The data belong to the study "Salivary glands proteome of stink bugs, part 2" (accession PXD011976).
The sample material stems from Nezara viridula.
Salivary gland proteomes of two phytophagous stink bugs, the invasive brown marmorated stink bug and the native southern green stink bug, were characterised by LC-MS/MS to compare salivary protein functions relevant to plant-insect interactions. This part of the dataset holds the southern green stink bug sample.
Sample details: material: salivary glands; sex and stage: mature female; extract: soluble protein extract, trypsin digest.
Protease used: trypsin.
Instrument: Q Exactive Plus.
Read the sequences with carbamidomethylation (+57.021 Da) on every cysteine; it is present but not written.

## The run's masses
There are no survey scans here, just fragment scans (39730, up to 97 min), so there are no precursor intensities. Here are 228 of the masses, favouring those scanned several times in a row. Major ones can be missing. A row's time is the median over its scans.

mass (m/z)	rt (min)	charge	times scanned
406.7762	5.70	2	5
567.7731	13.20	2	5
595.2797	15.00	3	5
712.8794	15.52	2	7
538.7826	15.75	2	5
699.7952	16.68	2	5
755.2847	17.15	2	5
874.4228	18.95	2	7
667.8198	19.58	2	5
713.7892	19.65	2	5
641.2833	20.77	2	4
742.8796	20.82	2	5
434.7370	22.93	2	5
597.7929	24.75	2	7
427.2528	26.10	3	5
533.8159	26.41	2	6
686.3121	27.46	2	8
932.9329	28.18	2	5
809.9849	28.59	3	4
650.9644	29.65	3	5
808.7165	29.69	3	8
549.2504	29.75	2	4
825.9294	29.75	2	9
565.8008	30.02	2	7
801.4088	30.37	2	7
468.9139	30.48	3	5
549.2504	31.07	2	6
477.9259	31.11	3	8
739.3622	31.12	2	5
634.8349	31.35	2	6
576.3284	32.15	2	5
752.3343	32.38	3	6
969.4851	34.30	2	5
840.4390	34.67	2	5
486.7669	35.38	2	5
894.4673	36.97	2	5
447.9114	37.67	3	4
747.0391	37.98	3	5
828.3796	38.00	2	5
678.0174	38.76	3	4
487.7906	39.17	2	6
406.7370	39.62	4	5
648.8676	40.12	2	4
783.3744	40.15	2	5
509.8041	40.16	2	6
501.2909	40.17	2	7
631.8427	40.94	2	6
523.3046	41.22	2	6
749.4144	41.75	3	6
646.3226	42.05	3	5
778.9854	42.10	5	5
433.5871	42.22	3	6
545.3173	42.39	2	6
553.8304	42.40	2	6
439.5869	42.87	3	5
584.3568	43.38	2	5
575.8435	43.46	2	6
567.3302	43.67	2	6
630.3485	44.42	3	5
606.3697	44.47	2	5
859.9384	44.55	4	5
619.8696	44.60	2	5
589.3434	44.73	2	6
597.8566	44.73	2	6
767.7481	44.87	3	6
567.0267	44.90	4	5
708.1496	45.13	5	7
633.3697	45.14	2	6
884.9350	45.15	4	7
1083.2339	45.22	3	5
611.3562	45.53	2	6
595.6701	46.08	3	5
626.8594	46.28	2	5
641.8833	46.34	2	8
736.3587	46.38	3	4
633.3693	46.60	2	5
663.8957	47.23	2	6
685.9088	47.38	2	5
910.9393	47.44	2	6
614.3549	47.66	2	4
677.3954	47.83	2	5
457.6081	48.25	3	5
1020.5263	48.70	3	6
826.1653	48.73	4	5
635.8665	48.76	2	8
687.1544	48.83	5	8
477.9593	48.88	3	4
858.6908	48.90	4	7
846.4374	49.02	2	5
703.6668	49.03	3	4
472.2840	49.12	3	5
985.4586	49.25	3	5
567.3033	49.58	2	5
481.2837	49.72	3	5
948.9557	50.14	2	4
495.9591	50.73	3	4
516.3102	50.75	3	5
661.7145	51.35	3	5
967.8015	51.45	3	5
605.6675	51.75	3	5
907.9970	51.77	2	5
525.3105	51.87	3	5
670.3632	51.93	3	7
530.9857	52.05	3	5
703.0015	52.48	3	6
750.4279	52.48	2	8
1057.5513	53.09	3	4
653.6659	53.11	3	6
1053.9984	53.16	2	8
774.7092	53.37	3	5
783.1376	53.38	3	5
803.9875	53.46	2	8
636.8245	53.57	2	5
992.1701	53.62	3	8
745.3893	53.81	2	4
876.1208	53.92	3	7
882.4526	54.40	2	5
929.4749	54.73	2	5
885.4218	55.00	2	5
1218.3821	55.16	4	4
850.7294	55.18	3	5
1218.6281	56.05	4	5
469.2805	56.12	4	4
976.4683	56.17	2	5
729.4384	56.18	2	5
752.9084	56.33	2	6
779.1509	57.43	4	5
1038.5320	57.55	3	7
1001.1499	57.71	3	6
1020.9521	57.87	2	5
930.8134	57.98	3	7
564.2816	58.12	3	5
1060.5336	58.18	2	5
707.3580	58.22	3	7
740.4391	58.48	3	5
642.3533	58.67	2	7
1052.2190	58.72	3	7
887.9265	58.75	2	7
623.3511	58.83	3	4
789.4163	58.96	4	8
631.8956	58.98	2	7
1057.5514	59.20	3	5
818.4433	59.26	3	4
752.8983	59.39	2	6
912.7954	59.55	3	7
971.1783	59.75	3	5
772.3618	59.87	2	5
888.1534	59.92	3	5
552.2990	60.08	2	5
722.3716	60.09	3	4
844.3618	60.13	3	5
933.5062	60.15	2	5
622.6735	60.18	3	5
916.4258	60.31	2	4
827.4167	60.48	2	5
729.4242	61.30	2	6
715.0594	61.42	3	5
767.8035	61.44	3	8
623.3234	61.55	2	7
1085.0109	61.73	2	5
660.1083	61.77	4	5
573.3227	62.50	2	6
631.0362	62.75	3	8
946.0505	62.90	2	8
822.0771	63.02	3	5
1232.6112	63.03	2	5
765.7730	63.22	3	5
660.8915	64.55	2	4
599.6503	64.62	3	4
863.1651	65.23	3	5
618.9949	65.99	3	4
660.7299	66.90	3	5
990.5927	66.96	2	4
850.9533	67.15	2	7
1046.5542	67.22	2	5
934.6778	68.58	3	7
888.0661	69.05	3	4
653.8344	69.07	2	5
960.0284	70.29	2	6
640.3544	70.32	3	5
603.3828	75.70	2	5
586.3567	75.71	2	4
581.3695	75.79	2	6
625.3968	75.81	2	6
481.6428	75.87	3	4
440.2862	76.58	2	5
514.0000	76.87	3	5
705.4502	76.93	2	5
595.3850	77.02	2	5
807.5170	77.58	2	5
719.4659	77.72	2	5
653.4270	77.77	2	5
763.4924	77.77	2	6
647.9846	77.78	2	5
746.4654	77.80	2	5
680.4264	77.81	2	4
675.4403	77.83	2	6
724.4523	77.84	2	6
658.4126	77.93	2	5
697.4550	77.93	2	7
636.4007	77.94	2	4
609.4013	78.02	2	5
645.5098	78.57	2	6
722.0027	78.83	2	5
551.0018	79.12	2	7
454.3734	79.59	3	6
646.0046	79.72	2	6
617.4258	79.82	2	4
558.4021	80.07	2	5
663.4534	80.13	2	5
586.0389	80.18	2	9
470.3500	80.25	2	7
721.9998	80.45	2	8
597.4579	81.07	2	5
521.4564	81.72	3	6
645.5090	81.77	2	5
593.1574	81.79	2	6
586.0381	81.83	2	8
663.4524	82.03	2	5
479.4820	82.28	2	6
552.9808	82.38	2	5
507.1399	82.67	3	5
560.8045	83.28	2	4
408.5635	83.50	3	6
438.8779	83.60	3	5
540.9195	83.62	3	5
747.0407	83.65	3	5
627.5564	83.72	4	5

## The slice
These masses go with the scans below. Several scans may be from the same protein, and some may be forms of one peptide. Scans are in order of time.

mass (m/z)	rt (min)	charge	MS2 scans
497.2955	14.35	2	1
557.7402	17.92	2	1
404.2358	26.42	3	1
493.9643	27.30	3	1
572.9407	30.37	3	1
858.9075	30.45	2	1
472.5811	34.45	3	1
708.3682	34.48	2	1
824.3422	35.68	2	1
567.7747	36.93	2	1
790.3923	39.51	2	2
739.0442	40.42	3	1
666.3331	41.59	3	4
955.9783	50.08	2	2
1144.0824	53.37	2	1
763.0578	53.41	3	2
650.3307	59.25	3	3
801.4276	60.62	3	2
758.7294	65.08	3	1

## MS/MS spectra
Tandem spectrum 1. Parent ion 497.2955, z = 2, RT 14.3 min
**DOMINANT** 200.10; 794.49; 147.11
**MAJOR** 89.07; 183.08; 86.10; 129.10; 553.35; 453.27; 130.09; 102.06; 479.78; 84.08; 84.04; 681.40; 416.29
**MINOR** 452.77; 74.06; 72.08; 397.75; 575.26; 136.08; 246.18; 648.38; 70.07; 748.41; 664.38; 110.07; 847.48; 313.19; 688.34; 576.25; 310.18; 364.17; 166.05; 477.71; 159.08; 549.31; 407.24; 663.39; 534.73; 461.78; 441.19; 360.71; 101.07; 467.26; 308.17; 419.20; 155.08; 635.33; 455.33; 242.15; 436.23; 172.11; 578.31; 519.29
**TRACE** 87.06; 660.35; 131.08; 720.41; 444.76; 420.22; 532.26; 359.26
Labelled peaks: 72.08 imm(V), 84.04 imm(Q-NH3), 84.08 imm(K-NH3), 86.10 imm(L/I), 101.07 imm(Q), 110.07 imm(H), 129.10 y1-H2O, 130.09 y1-NH3, 147.11 y1, 172.11 a2, 183.08 b2-NH3, 200.10 b2, 242.15 internal-QL, 246.18 y2, 308.17 internal-HGL, 313.19 b3, 359.26 y3, 397.75 y7^2+, 407.24 internal-HGLV, 416.29 y4, 436.23 internal-LQHG, 453.27 y8-NH3^2+, 461.78 y8^2+, 553.35 y5, 578.31 b5, 664.38 y6-NH3, 681.40 y6, 720.41 a7, 748.41 b7, 794.49 y7, 847.48 b8
Peptide candidates:
1. AQLQHGLVK [secure]

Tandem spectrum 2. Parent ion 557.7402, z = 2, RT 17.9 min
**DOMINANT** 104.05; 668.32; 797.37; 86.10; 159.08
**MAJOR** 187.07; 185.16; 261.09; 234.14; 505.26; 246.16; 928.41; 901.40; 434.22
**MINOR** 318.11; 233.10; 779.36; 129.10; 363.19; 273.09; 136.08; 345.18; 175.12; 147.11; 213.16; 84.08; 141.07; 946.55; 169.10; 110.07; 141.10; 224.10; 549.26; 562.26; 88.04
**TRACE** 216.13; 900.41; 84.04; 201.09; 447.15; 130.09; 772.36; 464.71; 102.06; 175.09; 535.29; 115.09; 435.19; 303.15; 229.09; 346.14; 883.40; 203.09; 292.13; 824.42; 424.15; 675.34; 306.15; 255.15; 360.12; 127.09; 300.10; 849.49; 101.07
Labelled peaks: 84.04 imm(E-H2O), 84.08 imm(K-NH3), 88.04 a1, 102.06 imm(E), 104.05 imm(M), 129.10 y1-H2O, 130.09 y1-NH3, 136.08 imm(Y), 147.11 y1, 159.08 a2, 175.09 internal-AM-CO, 187.07 b2, 201.09 internal-AE, 203.09 internal-AM, 216.13 y2-H2O, 233.10 internal-ME-CO, 234.14 y2, 261.09 internal-ME, 300.10 b3-H2O, 306.15 internal-YAA, 318.11 b3, 345.18 y3-H2O, 363.19 y3, 424.15 internal-MEY, 434.22 y4, 435.19 internal-EYAA, 447.15 b4, 464.71 y8^2+, 505.26 y5, 668.32 y6, 779.36 y7-H2O, 797.37 y7, 928.41 y8
Peptide candidates:
1. DAMEYAAESK [secure]

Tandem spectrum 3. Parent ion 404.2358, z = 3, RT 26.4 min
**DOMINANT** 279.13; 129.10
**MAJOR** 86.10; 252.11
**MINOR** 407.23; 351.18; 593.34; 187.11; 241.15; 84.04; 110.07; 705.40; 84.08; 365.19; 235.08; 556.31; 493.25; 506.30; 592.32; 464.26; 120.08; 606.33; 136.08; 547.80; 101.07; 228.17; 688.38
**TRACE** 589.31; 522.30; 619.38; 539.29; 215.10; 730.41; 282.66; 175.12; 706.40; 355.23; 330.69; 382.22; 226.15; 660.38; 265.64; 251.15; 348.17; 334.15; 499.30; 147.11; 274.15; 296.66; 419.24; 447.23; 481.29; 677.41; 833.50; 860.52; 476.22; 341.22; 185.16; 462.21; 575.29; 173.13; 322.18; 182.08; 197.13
Labelled peaks: 84.04 imm(Q-NH3), 84.08 imm(K-NH3), 86.10 imm(L/I), 101.07 imm(Q), 110.07 imm(H), 136.08 imm(Y), 182.08 y1, 226.15 internal-KP, 228.17 internal-VK, 251.15 internal-HL, 252.11 internal-NH, 279.13 y2, 296.66 b5^2+, 334.15 b3-NH3, 341.22 internal-QLV, 351.18 b3, 355.23 internal-LQL, 407.23 y3, 447.23 b4-NH3, 464.26 b4, 493.25 internal-NHLQ, 499.30 y8^2+, 506.30 y4, 547.80 y9-NH3^2+, 556.31 y9^2+, 575.29 b5-NH3, 592.32 b5, 619.38 y5, 677.41 a6, 688.38 b6-NH3, 705.40 b6, 730.41 y6-NH3, 860.52 y7
Peptide candidates:
1. VNHLQLVKPY [secure]

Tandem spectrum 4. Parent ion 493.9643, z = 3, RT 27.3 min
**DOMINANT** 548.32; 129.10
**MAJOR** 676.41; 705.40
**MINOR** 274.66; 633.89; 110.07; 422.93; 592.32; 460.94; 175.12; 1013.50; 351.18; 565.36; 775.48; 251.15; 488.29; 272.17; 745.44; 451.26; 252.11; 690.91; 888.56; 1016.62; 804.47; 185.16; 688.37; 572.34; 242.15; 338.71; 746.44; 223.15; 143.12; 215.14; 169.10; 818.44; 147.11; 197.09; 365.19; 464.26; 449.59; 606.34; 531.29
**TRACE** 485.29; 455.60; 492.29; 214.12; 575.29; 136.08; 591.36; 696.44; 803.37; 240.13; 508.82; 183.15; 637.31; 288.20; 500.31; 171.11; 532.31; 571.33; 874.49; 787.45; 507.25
Compared with scan 3, this peptide measures about 269.19 Da heavier. Shared peaks include that scan's b3, b4, b5 and b6. Moved by the same mass: that scan's y1 to 451.26 (y3 here), y2 to 548.32 (y4 here), y3 to 676.41 (y5 here), y4 to 775.48 (y6 here), y5 to 888.56 (y7 here).
Labelled peaks: 110.07 imm(H), 136.08 imm(Y), 175.12 y1, 197.09 b2-NH3, 214.12 b2, 223.15 internal-HL-CO, 242.15 internal-LQ, 251.15 internal-HL, 252.11 internal-NH, 274.66 y4^2+, 288.20 y2, 338.71 y5^2+, 351.18 b3, 365.19 internal-NHL, 422.93 y10^3+, 451.26 y3, 460.94 y11^3+, 464.26 b4, 488.29 p-NH3^3+, 492.29 internal-HLQL, 508.82 y8^2+, 531.29 y4-NH3, 548.32 y4, 565.36 y9^2+, 575.29 b5-NH3, 592.32 b5, 633.89 y10^2+, 676.41 y5, 688.37 b6-NH3, 690.91 y11^2+, 705.40 b6, 775.48 y6, 787.45 b7-NH3, 804.47 b7, 888.56 y7, 1016.62 y8
Peptide candidates:
1. VNHLQLVKPYLR [secure]

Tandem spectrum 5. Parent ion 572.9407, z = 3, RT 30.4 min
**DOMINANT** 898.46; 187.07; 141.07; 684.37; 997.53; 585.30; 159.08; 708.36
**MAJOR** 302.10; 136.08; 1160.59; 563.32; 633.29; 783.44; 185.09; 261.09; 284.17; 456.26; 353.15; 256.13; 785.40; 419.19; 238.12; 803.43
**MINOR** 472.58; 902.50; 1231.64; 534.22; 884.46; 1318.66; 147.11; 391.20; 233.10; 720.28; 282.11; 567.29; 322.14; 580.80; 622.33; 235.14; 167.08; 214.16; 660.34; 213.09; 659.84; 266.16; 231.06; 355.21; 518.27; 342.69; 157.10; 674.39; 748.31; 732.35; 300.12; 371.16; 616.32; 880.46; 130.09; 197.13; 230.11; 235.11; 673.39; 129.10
Labelled peaks: 129.10 y1-H2O, 130.09 y1-NH3, 136.08 imm(Y), 147.11 y1, 157.10 internal-PS-CO, 159.08 a2, 167.08 internal-PS-H2O, 185.09 internal-PS, 187.07 b2, 213.09 internal-DP, 231.06 internal-DD, 235.11 internal-AY, 238.12 internal-PSA-H2O, 256.13 internal-PSA, 266.16 y2-H2O, 282.11 internal-DPS-H2O, 284.17 y2, 300.12 internal-DPS, 302.10 b3, 322.14 internal-SAY, 342.69 y6^2+, 355.21 y3, 371.16 internal-DPSA, 419.19 internal-PSAY, 456.26 y4, 472.58 y13^3+, 518.27 internal-PSAYV, 567.29 y5-H2O, 580.80 y10^2+, 585.30 y5, 616.32 y11^2+, 633.29 internal-PSAYVD, 659.84 y12^2+, 660.34 y12^2+ iso1, 684.37 y6, 708.36 y13^2+, 720.28 b7, 783.44 y7, 880.46 y8-H2O, 898.46 y8, 997.53 y9, 1160.59 y10, 1231.64 y11, 1318.66 y12
Peptide candidates:
1. ADDPSAYVDVVETAHK [secure]

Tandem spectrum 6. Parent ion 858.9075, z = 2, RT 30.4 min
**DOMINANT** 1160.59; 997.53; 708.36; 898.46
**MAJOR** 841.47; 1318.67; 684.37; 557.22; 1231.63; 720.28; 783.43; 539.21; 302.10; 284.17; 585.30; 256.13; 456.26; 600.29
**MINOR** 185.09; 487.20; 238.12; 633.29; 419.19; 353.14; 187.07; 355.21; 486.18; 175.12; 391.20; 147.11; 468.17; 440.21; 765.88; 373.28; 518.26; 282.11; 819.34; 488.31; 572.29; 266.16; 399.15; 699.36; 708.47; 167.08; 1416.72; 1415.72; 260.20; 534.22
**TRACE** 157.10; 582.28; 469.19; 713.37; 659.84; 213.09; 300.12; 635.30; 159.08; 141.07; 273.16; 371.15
Same neutral mass as scan 5, at another charge and at about the same time. The peaks in common include that scan's y7, y8, y9, y10, y11, y12, y12^2+ and y13^2+.
Labelled peaks: 147.11 y1, 157.10 internal-PS-CO, 159.08 a2, 167.08 internal-PS-H2O, 185.09 internal-PS, 187.07 b2, 213.09 internal-DP, 238.12 internal-PSA-H2O, 256.13 internal-PSA, 266.16 y2-H2O, 282.11 internal-DPS-H2O, 284.17 y2, 300.12 internal-DPS, 302.10 b3, 355.21 y3, 371.15 a4, 399.15 b4, 419.19 internal-PSAY, 456.26 y4, 468.17 b5-H2O, 486.18 b5, 518.26 internal-PSAYV, 539.21 b6-H2O, 557.22 b6, 572.29 y10-NH3^2+, 585.30 y5, 633.29 internal-PSAYVD, 659.84 y12^2+, 684.37 y6, 699.36 y13-H2O^2+, 708.36 y13^2+, 720.28 b7, 765.88 y14^2+, 783.43 y7, 819.34 b8, 898.46 y8, 997.53 y9, 1160.59 y10, 1231.63 y11, 1318.67 y12, 1415.72 y13, 1416.72 y13 iso1
Peptide candidates:
1. ADDPSAYVDVVETAHK [secure]

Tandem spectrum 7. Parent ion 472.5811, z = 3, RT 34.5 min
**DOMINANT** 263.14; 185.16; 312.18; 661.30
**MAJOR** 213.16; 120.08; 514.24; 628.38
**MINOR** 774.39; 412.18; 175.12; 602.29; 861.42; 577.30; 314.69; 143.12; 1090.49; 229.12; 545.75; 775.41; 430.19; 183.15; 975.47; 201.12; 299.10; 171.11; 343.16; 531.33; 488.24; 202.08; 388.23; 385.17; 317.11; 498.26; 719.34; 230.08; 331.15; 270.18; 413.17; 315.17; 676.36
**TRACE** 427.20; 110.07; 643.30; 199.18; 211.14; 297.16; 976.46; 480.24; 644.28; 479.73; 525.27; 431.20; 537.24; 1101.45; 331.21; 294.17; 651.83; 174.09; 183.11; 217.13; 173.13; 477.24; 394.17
Labelled peaks: 110.07 imm(H), 120.08 imm(F), 173.13 internal-SI-CO, 174.09 internal-NS-CO, 175.12 y1, 183.11 internal-SI-H2O, 185.16 a2, 201.12 internal-SI, 202.08 internal-NS, 213.16 b2, 229.12 internal-LD, 230.08 internal-DN, 294.17 y2-H2O, 297.16 internal-NSI-H2O, 299.10 internal-DNS-H2O, 312.18 y2, 315.17 internal-NSI, 317.11 internal-DNS, 331.15 y5^2+, 343.16 internal-LDN, 427.20 y3, 430.19 internal-LDNS, 479.73 y8-NH3^2+, 488.24 y8^2+, 514.24 y4, 545.75 y9^2+, 602.29 y10^2+, 643.30 y5-H2O, 651.83 y11^2+, 661.30 y5, 774.39 y6, 861.42 y7, 975.47 y8, 1090.49 y9
Peptide candidates:
1. IVLDNSIFSDHR [secure]

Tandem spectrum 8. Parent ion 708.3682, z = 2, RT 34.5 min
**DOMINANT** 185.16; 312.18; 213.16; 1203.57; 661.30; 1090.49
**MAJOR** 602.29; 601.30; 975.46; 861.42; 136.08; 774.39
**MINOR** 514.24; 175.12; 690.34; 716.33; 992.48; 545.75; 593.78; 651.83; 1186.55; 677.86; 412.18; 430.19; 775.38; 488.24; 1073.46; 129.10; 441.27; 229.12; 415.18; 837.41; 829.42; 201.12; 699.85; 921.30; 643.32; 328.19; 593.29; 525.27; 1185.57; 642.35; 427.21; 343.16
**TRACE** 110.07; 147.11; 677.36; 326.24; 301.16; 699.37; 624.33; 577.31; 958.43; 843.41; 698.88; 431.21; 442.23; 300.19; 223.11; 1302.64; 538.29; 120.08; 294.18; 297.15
Same neutral mass as scan 7, in a different charge state and at about the same time. The peaks in common include that scan's y6, y7, y8, y8^2+, y9, y9^2+, y10^2+ and y11^2+.
Labelled peaks: 110.07 imm(H), 120.08 imm(F), 175.12 y1, 185.16 a2, 201.12 internal-SI, 213.16 b2, 229.12 internal-LD, 312.18 y2, 326.24 b3, 328.19 internal-VLD, 343.16 internal-LDN, 427.21 y3, 430.19 internal-LDNS, 441.27 b4, 442.23 internal-VLDN, 488.24 y8^2+, 514.24 y4, 538.29 b5-NH3, 545.75 y9^2+, 593.29 y10-H2O^2+, 593.78 y10-NH3^2+, 602.29 y10^2+, 624.33 b6-H2O, 642.35 b6, 643.32 y11-NH3^2+, 651.83 y11^2+, 661.30 y5, 699.37 p-H2O^2+, 699.85 p-NH3^2+, 774.39 y6, 843.41 y7-H2O, 861.42 y7, 958.43 y8-NH3, 975.46 y8, 1073.46 y9-NH3, 1090.49 y9, 1185.57 y10-H2O, 1186.55 y10-NH3, 1203.57 y10, 1302.64 y11
Peptide candidates:
1. IVLDNSIFSDHR [secure]

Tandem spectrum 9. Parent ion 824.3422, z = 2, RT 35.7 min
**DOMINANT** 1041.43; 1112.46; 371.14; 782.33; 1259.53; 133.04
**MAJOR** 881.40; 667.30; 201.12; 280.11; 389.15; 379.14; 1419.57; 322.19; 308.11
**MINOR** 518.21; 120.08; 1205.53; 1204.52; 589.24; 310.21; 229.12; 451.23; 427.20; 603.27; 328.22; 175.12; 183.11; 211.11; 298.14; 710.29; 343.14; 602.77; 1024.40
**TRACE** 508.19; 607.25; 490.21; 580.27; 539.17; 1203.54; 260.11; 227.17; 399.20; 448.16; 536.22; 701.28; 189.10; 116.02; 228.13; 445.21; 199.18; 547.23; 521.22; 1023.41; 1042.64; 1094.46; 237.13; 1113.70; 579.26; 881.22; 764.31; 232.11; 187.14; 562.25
Labelled peaks: 120.08 imm(F), 133.04 imm(C(cam)), 175.12 y1, 201.12 a2, 211.11 b2-H2O, 229.12 b2, 232.11 internal-VC-CO, 260.11 internal-VC, 280.11 internal-CF-CO, 308.11 internal-CF, 322.19 y2, 371.14 b3-H2O, 379.14 internal-CFA, 389.15 b3, 451.23 y3, 518.21 b4-H2O, 521.22 y8^2+, 536.22 b4, 539.17 internal-CFAC, 579.26 a5, 580.27 y4, 589.24 b5-H2O, 607.25 b5, 667.30 y5, 701.28 y11-H2O^2+, 710.29 y11^2+, 782.33 y6, 881.40 y7, 1023.41 y8-H2O, 1024.40 y8-NH3, 1041.43 y8, 1094.46 y9-H2O, 1112.46 y9, 1259.53 y10, 1419.57 y11
Peptide candidates:
1. EVCFACVDSEEFR [secure]

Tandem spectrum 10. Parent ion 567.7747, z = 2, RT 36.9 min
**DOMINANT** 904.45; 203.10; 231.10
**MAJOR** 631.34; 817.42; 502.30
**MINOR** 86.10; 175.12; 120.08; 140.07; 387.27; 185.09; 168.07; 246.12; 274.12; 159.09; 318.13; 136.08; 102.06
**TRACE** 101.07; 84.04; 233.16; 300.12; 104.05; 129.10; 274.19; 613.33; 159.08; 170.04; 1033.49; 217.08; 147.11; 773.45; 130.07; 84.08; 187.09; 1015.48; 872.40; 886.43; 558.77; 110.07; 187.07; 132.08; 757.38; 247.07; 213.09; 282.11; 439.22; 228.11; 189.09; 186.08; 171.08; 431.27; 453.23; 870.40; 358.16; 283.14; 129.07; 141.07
Labelled peaks: 84.04 imm(E-H2O), 86.10 imm(L/I), 102.06 imm(E), 159.09 imm(W), 175.12 y1, 189.09 internal-ES-CO, 203.10 a2, 213.09 b2-H2O, 217.08 internal-ES, 231.10 b2, 246.12 internal-SW-CO, 274.12 internal-SW, 274.19 y2, 300.12 b3-H2O, 318.13 b3, 358.16 internal-EDL, 387.27 y3, 502.30 y4, 558.77 p-H2O^2+, 613.33 y5-H2O, 631.34 y5, 817.42 y6, 886.43 y7-H2O, 904.45 y7, 1015.48 y8-H2O, 1033.49 y8
Peptide candidates:
1. TESWEDLVR [secure]

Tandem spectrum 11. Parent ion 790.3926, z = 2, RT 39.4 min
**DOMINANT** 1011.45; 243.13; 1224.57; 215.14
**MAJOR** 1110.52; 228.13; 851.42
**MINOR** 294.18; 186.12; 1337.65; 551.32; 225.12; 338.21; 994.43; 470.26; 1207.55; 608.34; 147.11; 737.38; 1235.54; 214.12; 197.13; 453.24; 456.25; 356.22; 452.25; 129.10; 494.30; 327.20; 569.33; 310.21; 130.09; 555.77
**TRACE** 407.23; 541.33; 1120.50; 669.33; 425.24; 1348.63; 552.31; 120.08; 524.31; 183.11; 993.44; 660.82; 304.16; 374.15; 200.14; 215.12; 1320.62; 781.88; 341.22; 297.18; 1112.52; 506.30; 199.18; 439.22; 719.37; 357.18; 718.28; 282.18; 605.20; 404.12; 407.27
Labelled peaks: 120.08 imm(F), 129.10 y1-H2O, 130.09 y1-NH3, 147.11 y1, 186.12 internal-NV-CO, 200.14 internal-IN-CO, 214.12 internal-NV, 215.14 a2, 225.12 b2-H2O, 228.13 internal-IN, 243.13 b2, 294.18 y2, 327.20 internal-INV, 338.21 b3-H2O, 341.22 internal-LIN, 356.22 b3, 374.15 internal-NVC, 404.12 internal-CNE, 452.25 b4-H2O, 453.24 b4-NH3, 470.26 b4, 494.30 y4, 541.33 a5, 551.32 b5-H2O, 552.31 b5-NH3, 555.77 y9^2+, 569.33 b5, 608.34 y5, 660.82 y11-NH3^2+, 669.33 y11^2+, 719.37 y6-H2O, 737.38 y6, 781.88 p-NH3^2+, 851.42 y7, 993.44 y8-H2O, 994.43 y8-NH3, 1011.45 y8, 1110.52 y9, 1207.55 y10-NH3, 1224.57 y10, 1320.62 y11-NH3, 1337.65 y11
Peptide candidates:
1. ELINVCNENSLFK [secure]

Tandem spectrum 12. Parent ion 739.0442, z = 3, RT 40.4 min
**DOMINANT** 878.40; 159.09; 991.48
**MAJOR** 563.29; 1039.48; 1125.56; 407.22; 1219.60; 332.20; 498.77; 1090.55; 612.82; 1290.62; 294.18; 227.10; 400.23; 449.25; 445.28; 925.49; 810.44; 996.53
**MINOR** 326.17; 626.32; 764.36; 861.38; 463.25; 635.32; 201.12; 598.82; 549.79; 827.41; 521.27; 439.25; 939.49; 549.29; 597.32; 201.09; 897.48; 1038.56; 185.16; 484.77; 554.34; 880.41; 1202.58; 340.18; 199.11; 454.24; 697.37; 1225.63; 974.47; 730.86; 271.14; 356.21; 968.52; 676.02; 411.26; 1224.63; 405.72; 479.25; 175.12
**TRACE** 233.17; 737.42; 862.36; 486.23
Labelled peaks: 159.09 imm(W), 199.11 internal-PE-CO, 201.09 internal-AE, 227.10 internal-PE, 340.18 internal-PEL, 400.23 b3, 407.22 y3, 454.24 b7-H2O^2+, 463.25 b7^2+, 486.23 internal-WAEV, 498.77 b8^2+, 521.27 y4, 563.29 b9^2+, 612.82 b10^2+, 626.32 b5, 635.32 y5, 764.36 y6, 861.38 y7-NH3, 878.40 y7, 925.49 b7, 991.48 y8, 996.53 b8, 1090.55 y9, 1125.56 b9, 1202.58 y10-NH3, 1219.60 y10, 1224.63 b10, 1290.62 y11
Peptide candidates:
1. RKDPELWAEVLNENNPYK [secure]

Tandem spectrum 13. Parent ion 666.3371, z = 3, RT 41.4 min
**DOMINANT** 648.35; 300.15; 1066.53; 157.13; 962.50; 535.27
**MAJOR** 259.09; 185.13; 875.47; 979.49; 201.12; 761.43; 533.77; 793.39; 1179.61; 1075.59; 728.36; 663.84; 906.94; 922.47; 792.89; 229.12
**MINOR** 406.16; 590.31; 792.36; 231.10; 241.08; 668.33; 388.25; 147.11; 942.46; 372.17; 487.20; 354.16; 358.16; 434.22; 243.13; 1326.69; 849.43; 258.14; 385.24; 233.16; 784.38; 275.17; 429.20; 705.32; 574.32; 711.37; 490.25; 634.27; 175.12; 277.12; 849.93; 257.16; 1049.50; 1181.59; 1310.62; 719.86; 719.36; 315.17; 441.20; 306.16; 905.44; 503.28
Labelled peaks: 147.11 y1, 157.13 a2, 185.13 b2, 201.12 internal-IS, 229.12 internal-DL, 231.10 internal-EE-CO, 241.08 internal-EE-H2O, 243.13 internal-LE, 257.16 y2-H2O, 258.14 y2-NH3, 259.09 internal-EE, 275.17 y2, 277.12 internal-EF, 300.15 b3, 354.16 internal-LEE-H2O, 358.16 internal-DLE, 372.17 internal-LEE, 388.25 y3, 406.16 internal-EEF, 429.20 internal-ADLE, 487.20 internal-DLEE, 490.25 y9^2+, 503.28 y4, 533.77 y10^2+, 574.32 y5, 590.31 y11^2+, 663.84 y12^2+, 711.37 y6, 719.36 y13-H2O^2+, 719.86 y13-NH3^2+, 728.36 y13^2+, 792.89 y14^2+, 793.39 y14^2+ iso1, 849.43 y15^2+, 905.44 y8-NH3, 906.94 y16^2+, 922.47 y8, 942.46 y17^2+, 979.49 y9, 1049.50 y10-NH3, 1066.53 y10, 1179.61 y11, 1326.69 y12
Peptide candidates:
1. LADLEEFISGPNHADIQK [secure]

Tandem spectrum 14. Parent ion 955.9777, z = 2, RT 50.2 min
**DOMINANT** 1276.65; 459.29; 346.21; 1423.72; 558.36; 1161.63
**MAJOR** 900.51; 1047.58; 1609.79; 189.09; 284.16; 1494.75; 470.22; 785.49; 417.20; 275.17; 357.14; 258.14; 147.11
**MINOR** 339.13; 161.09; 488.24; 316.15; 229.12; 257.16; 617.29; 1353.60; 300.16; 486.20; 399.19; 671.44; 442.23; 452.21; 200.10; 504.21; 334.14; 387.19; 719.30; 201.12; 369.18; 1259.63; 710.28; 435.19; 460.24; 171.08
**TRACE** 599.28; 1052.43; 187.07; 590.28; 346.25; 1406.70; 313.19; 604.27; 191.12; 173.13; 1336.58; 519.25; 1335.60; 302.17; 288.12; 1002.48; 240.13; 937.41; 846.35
Labelled peaks: 147.11 y1, 161.09 a2, 171.08 b2-H2O, 173.13 internal-SI-CO, 187.07 internal-DA, 189.09 b2, 200.10 internal-AQ, 201.12 internal-SI, 229.12 internal-ID, 257.16 y2-H2O, 258.14 y2-NH3, 275.17 y2, 284.16 b3-H2O, 300.16 internal-IDA, 302.17 b3, 313.19 internal-LAQ, 316.15 internal-SID, 334.14 internal-DAF, 346.21 y3, 387.19 internal-SIDA, 399.19 b4-H2O, 417.20 b4, 442.23 internal-DNIV, 459.29 y4, 460.24 a5, 470.22 b5-H2O, 488.24 b5, 558.36 y5, 617.29 b6-H2O, 671.44 y6, 785.49 y7, 900.51 y8, 1047.58 y9, 1161.63 y10, 1259.63 y11-NH3, 1276.65 y11, 1336.58 b12-NH3, 1353.60 b12, 1406.70 y12-NH3, 1423.72 y12, 1494.75 y13, 1609.79 y14
Peptide candidates:
1. TSIDAFDNFDNIVLAQK [secure]

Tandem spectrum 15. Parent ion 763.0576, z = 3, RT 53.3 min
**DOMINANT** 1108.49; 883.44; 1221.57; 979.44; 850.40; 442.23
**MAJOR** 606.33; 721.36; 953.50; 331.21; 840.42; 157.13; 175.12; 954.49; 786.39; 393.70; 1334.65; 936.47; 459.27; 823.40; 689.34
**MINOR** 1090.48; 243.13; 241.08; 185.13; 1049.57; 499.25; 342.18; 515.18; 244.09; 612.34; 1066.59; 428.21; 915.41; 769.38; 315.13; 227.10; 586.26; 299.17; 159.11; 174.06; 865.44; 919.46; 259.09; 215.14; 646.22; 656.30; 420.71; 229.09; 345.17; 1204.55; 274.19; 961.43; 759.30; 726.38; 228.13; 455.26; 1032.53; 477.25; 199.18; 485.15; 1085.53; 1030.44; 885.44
Labelled peaks: 157.13 a2, 175.12 y1, 185.13 b2, 215.14 internal-IE-CO, 228.13 internal-IN, 229.09 internal-NN, 241.08 internal-EE-H2O, 243.13 internal-IE, 244.09 internal-NE, 259.09 internal-EE, 274.19 y2, 299.17 b3, 315.13 internal-NEA, 331.21 y3, 342.18 internal-LNN, 428.21 b4, 455.26 internal-LNNL, 459.27 y4, 499.25 b5, 606.33 y5, 612.34 b6, 721.36 y6, 726.38 b7, 823.40 b8-NH3, 840.42 b8, 850.40 y7, 936.47 b9-NH3, 953.50 b9, 961.43 y8-H2O, 979.44 y8, 1049.57 b10-NH3, 1066.59 b10, 1090.48 y9-H2O, 1108.49 y9, 1204.55 y10-NH3, 1221.57 y10, 1334.65 y11
Peptide candidates:
1. AINEALNNLLIEEEDFQGVR [secure]

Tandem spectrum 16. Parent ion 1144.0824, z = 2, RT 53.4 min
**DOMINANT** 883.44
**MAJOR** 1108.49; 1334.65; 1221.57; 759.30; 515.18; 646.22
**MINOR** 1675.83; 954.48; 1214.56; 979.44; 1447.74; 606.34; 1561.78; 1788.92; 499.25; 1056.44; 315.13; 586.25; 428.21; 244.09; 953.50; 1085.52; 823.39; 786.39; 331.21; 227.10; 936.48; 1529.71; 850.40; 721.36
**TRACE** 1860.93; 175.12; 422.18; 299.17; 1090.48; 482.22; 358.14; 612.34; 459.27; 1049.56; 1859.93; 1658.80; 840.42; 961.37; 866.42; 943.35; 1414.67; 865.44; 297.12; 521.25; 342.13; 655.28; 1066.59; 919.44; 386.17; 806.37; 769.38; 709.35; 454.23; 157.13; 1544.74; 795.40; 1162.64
Same neutral mass as scan 15, at another charge and at about the same time. Shared peaks include scan 15's y4, y5, y6, y7, y8, y9, y10 and y11.
Labelled peaks: 157.13 a2, 175.12 y1, 244.09 internal-NE, 297.12 internal-NEA-H2O, 299.17 b3, 315.13 internal-NEA, 331.21 y3, 428.21 b4, 459.27 y4, 482.22 b5-NH3, 499.25 b5, 606.34 y5, 612.34 b6, 709.35 b7-NH3, 721.36 y6, 823.39 b8-NH3, 840.42 b8, 850.40 y7, 936.48 b9-NH3, 953.50 b9, 979.44 y8, 1049.56 b10-NH3, 1066.59 b10, 1090.48 y9-H2O, 1108.49 y9, 1162.64 b11-NH3, 1221.57 y10, 1334.65 y11, 1447.74 y12, 1544.74 y13-NH3, 1561.78 y13, 1658.80 y14-NH3, 1675.83 y14, 1788.92 y15, 1859.93 y16, 1860.93 y16 iso1
Peptide candidates:
1. AINEALNNLLIEEEDFQGVR [secure]

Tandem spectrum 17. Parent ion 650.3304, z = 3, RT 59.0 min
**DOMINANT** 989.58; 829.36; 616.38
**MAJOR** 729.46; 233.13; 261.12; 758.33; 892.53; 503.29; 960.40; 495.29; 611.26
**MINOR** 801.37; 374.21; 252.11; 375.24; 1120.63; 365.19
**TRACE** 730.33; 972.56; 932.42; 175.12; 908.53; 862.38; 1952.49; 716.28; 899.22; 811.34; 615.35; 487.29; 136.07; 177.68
Labelled peaks: 136.07 imm(Y), 175.12 y1, 233.13 internal-PY-CO, 252.11 b2, 261.12 internal-PY, 365.19 b3, 374.21 internal-PYI, 375.24 y3, 487.29 internal-PYII, 495.29 y8^2+, 503.29 y4, 611.26 b5, 615.35 internal-PYIIQ, 616.38 y5, 729.46 y6, 730.33 a6, 758.33 b6, 801.37 a7, 829.36 b7, 892.53 y7, 960.40 b8, 989.58 y8
Peptide candidates:
1. HNIMDFAMPYIIQVTR [secure]

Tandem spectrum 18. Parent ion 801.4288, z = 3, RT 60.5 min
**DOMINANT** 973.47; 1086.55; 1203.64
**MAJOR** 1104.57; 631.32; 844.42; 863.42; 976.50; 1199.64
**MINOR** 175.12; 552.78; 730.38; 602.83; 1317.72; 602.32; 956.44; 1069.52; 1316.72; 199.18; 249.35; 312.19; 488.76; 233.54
Labelled peaks: 175.12 y1, 488.76 b9^2+, 552.78 b10^2+, 602.32 b11^2+, 602.83 b11^2+ iso1, 631.32 y5, 730.38 y6, 844.42 y7, 863.42 b8, 956.44 y8-NH3, 973.47 y8, 976.50 b9, 1069.52 y9-NH3, 1086.55 y9, 1104.57 b10, 1199.64 y10, 1203.64 b11, 1316.72 b12, 1317.72 b12 iso1
Peptide candidates:
1. KFDVNTSAIQVLIENVNNLDR [secure]

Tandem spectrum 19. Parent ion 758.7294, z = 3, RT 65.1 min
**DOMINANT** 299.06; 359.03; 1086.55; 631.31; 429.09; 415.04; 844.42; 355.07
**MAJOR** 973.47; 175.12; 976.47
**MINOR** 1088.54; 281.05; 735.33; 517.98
Against scan 18, this peptide measures about 128.10 Da lighter. Recurring here: scan 18's y1, y5, y7, y8 and y9. Shifted by that mass: that scan's b8 to 735.33 (b7 here), b10 to 976.47 (b9 here).
Labelled peaks: 175.12 y1, 631.31 y5, 735.33 b7, 844.42 y7, 973.47 y8, 976.47 b9, 1086.55 y9
Peptide candidates:
1. FDVNTSAIQVLIENVNNLDR [probable]

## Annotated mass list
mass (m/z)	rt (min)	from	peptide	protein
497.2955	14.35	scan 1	AQLQHGLVK	Clathrin heavy chain (A0A9P0EG13)
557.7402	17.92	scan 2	DAMEYAAESK	Clathrin heavy chain (A0A9P0EG13)
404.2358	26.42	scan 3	VNHLQLVKPY	Clathrin heavy chain (A0A9P0EG13)
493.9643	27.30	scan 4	VNHLQLVKPYLR	Clathrin heavy chain (A0A9P0EG13)
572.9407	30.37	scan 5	ADDPSAYVDVVETAHK	Clathrin heavy chain (A0A9P0EG13)
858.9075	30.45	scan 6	ADDPSAYVDVVETAHK	Clathrin heavy chain (A0A9P0EG13)
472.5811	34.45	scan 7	IVLDNSIFSDHR	Clathrin heavy chain (A0A9P0EG13)
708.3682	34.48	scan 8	IVLDNSIFSDHR	Clathrin heavy chain (A0A9P0EG13)
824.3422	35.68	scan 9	EVCFACVDSEEFR	Clathrin heavy chain (A0A9P0EG13)
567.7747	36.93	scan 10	TESWEDLVR	Clathrin heavy chain (A0A9P0EG13)
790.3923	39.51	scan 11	ELINVCNENSLFK	Clathrin heavy chain (A0A9P0EG13)
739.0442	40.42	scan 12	RKDPELWAEVLNENNPYK	Clathrin heavy chain (A0A9P0EG13)
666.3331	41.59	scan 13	LADLEEFISGPNHADIQK	Clathrin heavy chain (A0A9P0EG13)
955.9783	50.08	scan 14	TSIDAFDNFDNIVLAQK	Clathrin heavy chain (A0A9P0EG13)
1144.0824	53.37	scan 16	AINEALNNLLIEEEDFQGVR	Clathrin heavy chain (A0A9P0EG13)
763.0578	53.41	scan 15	AINEALNNLLIEEEDFQGVR	Clathrin heavy chain (A0A9P0EG13)
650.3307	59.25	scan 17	HNIMDFAMPYIIQVTR	Clathrin heavy chain (A0A9P0EG13)
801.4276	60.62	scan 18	KFDVNTSAIQVLIENVNNLDR	Clathrin heavy chain (A0A9P0EG13)
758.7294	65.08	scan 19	FDVNTSAIQVLIENVNNLDR	Clathrin heavy chain (A0A9P0EG13)

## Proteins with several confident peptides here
- Scans 1, 2, 3, 4, 5, 6, 7, 8, 9, 10, 11, 12, 13, 14, 15, 16, 17, 18 and 19: 16 peptides of Clathrin heavy chain (NEZAVI_LOCUS4860, A0A9P0EG13). These scans cover residues 938-950, 959-976, 1020-1031, 1083-1103, 1123-1131, 1140-1164, 1192-1209, 1264-1276, 1451-1462, 1471-1507, 1545-1554 and 1598-1613 of its 1680 residues.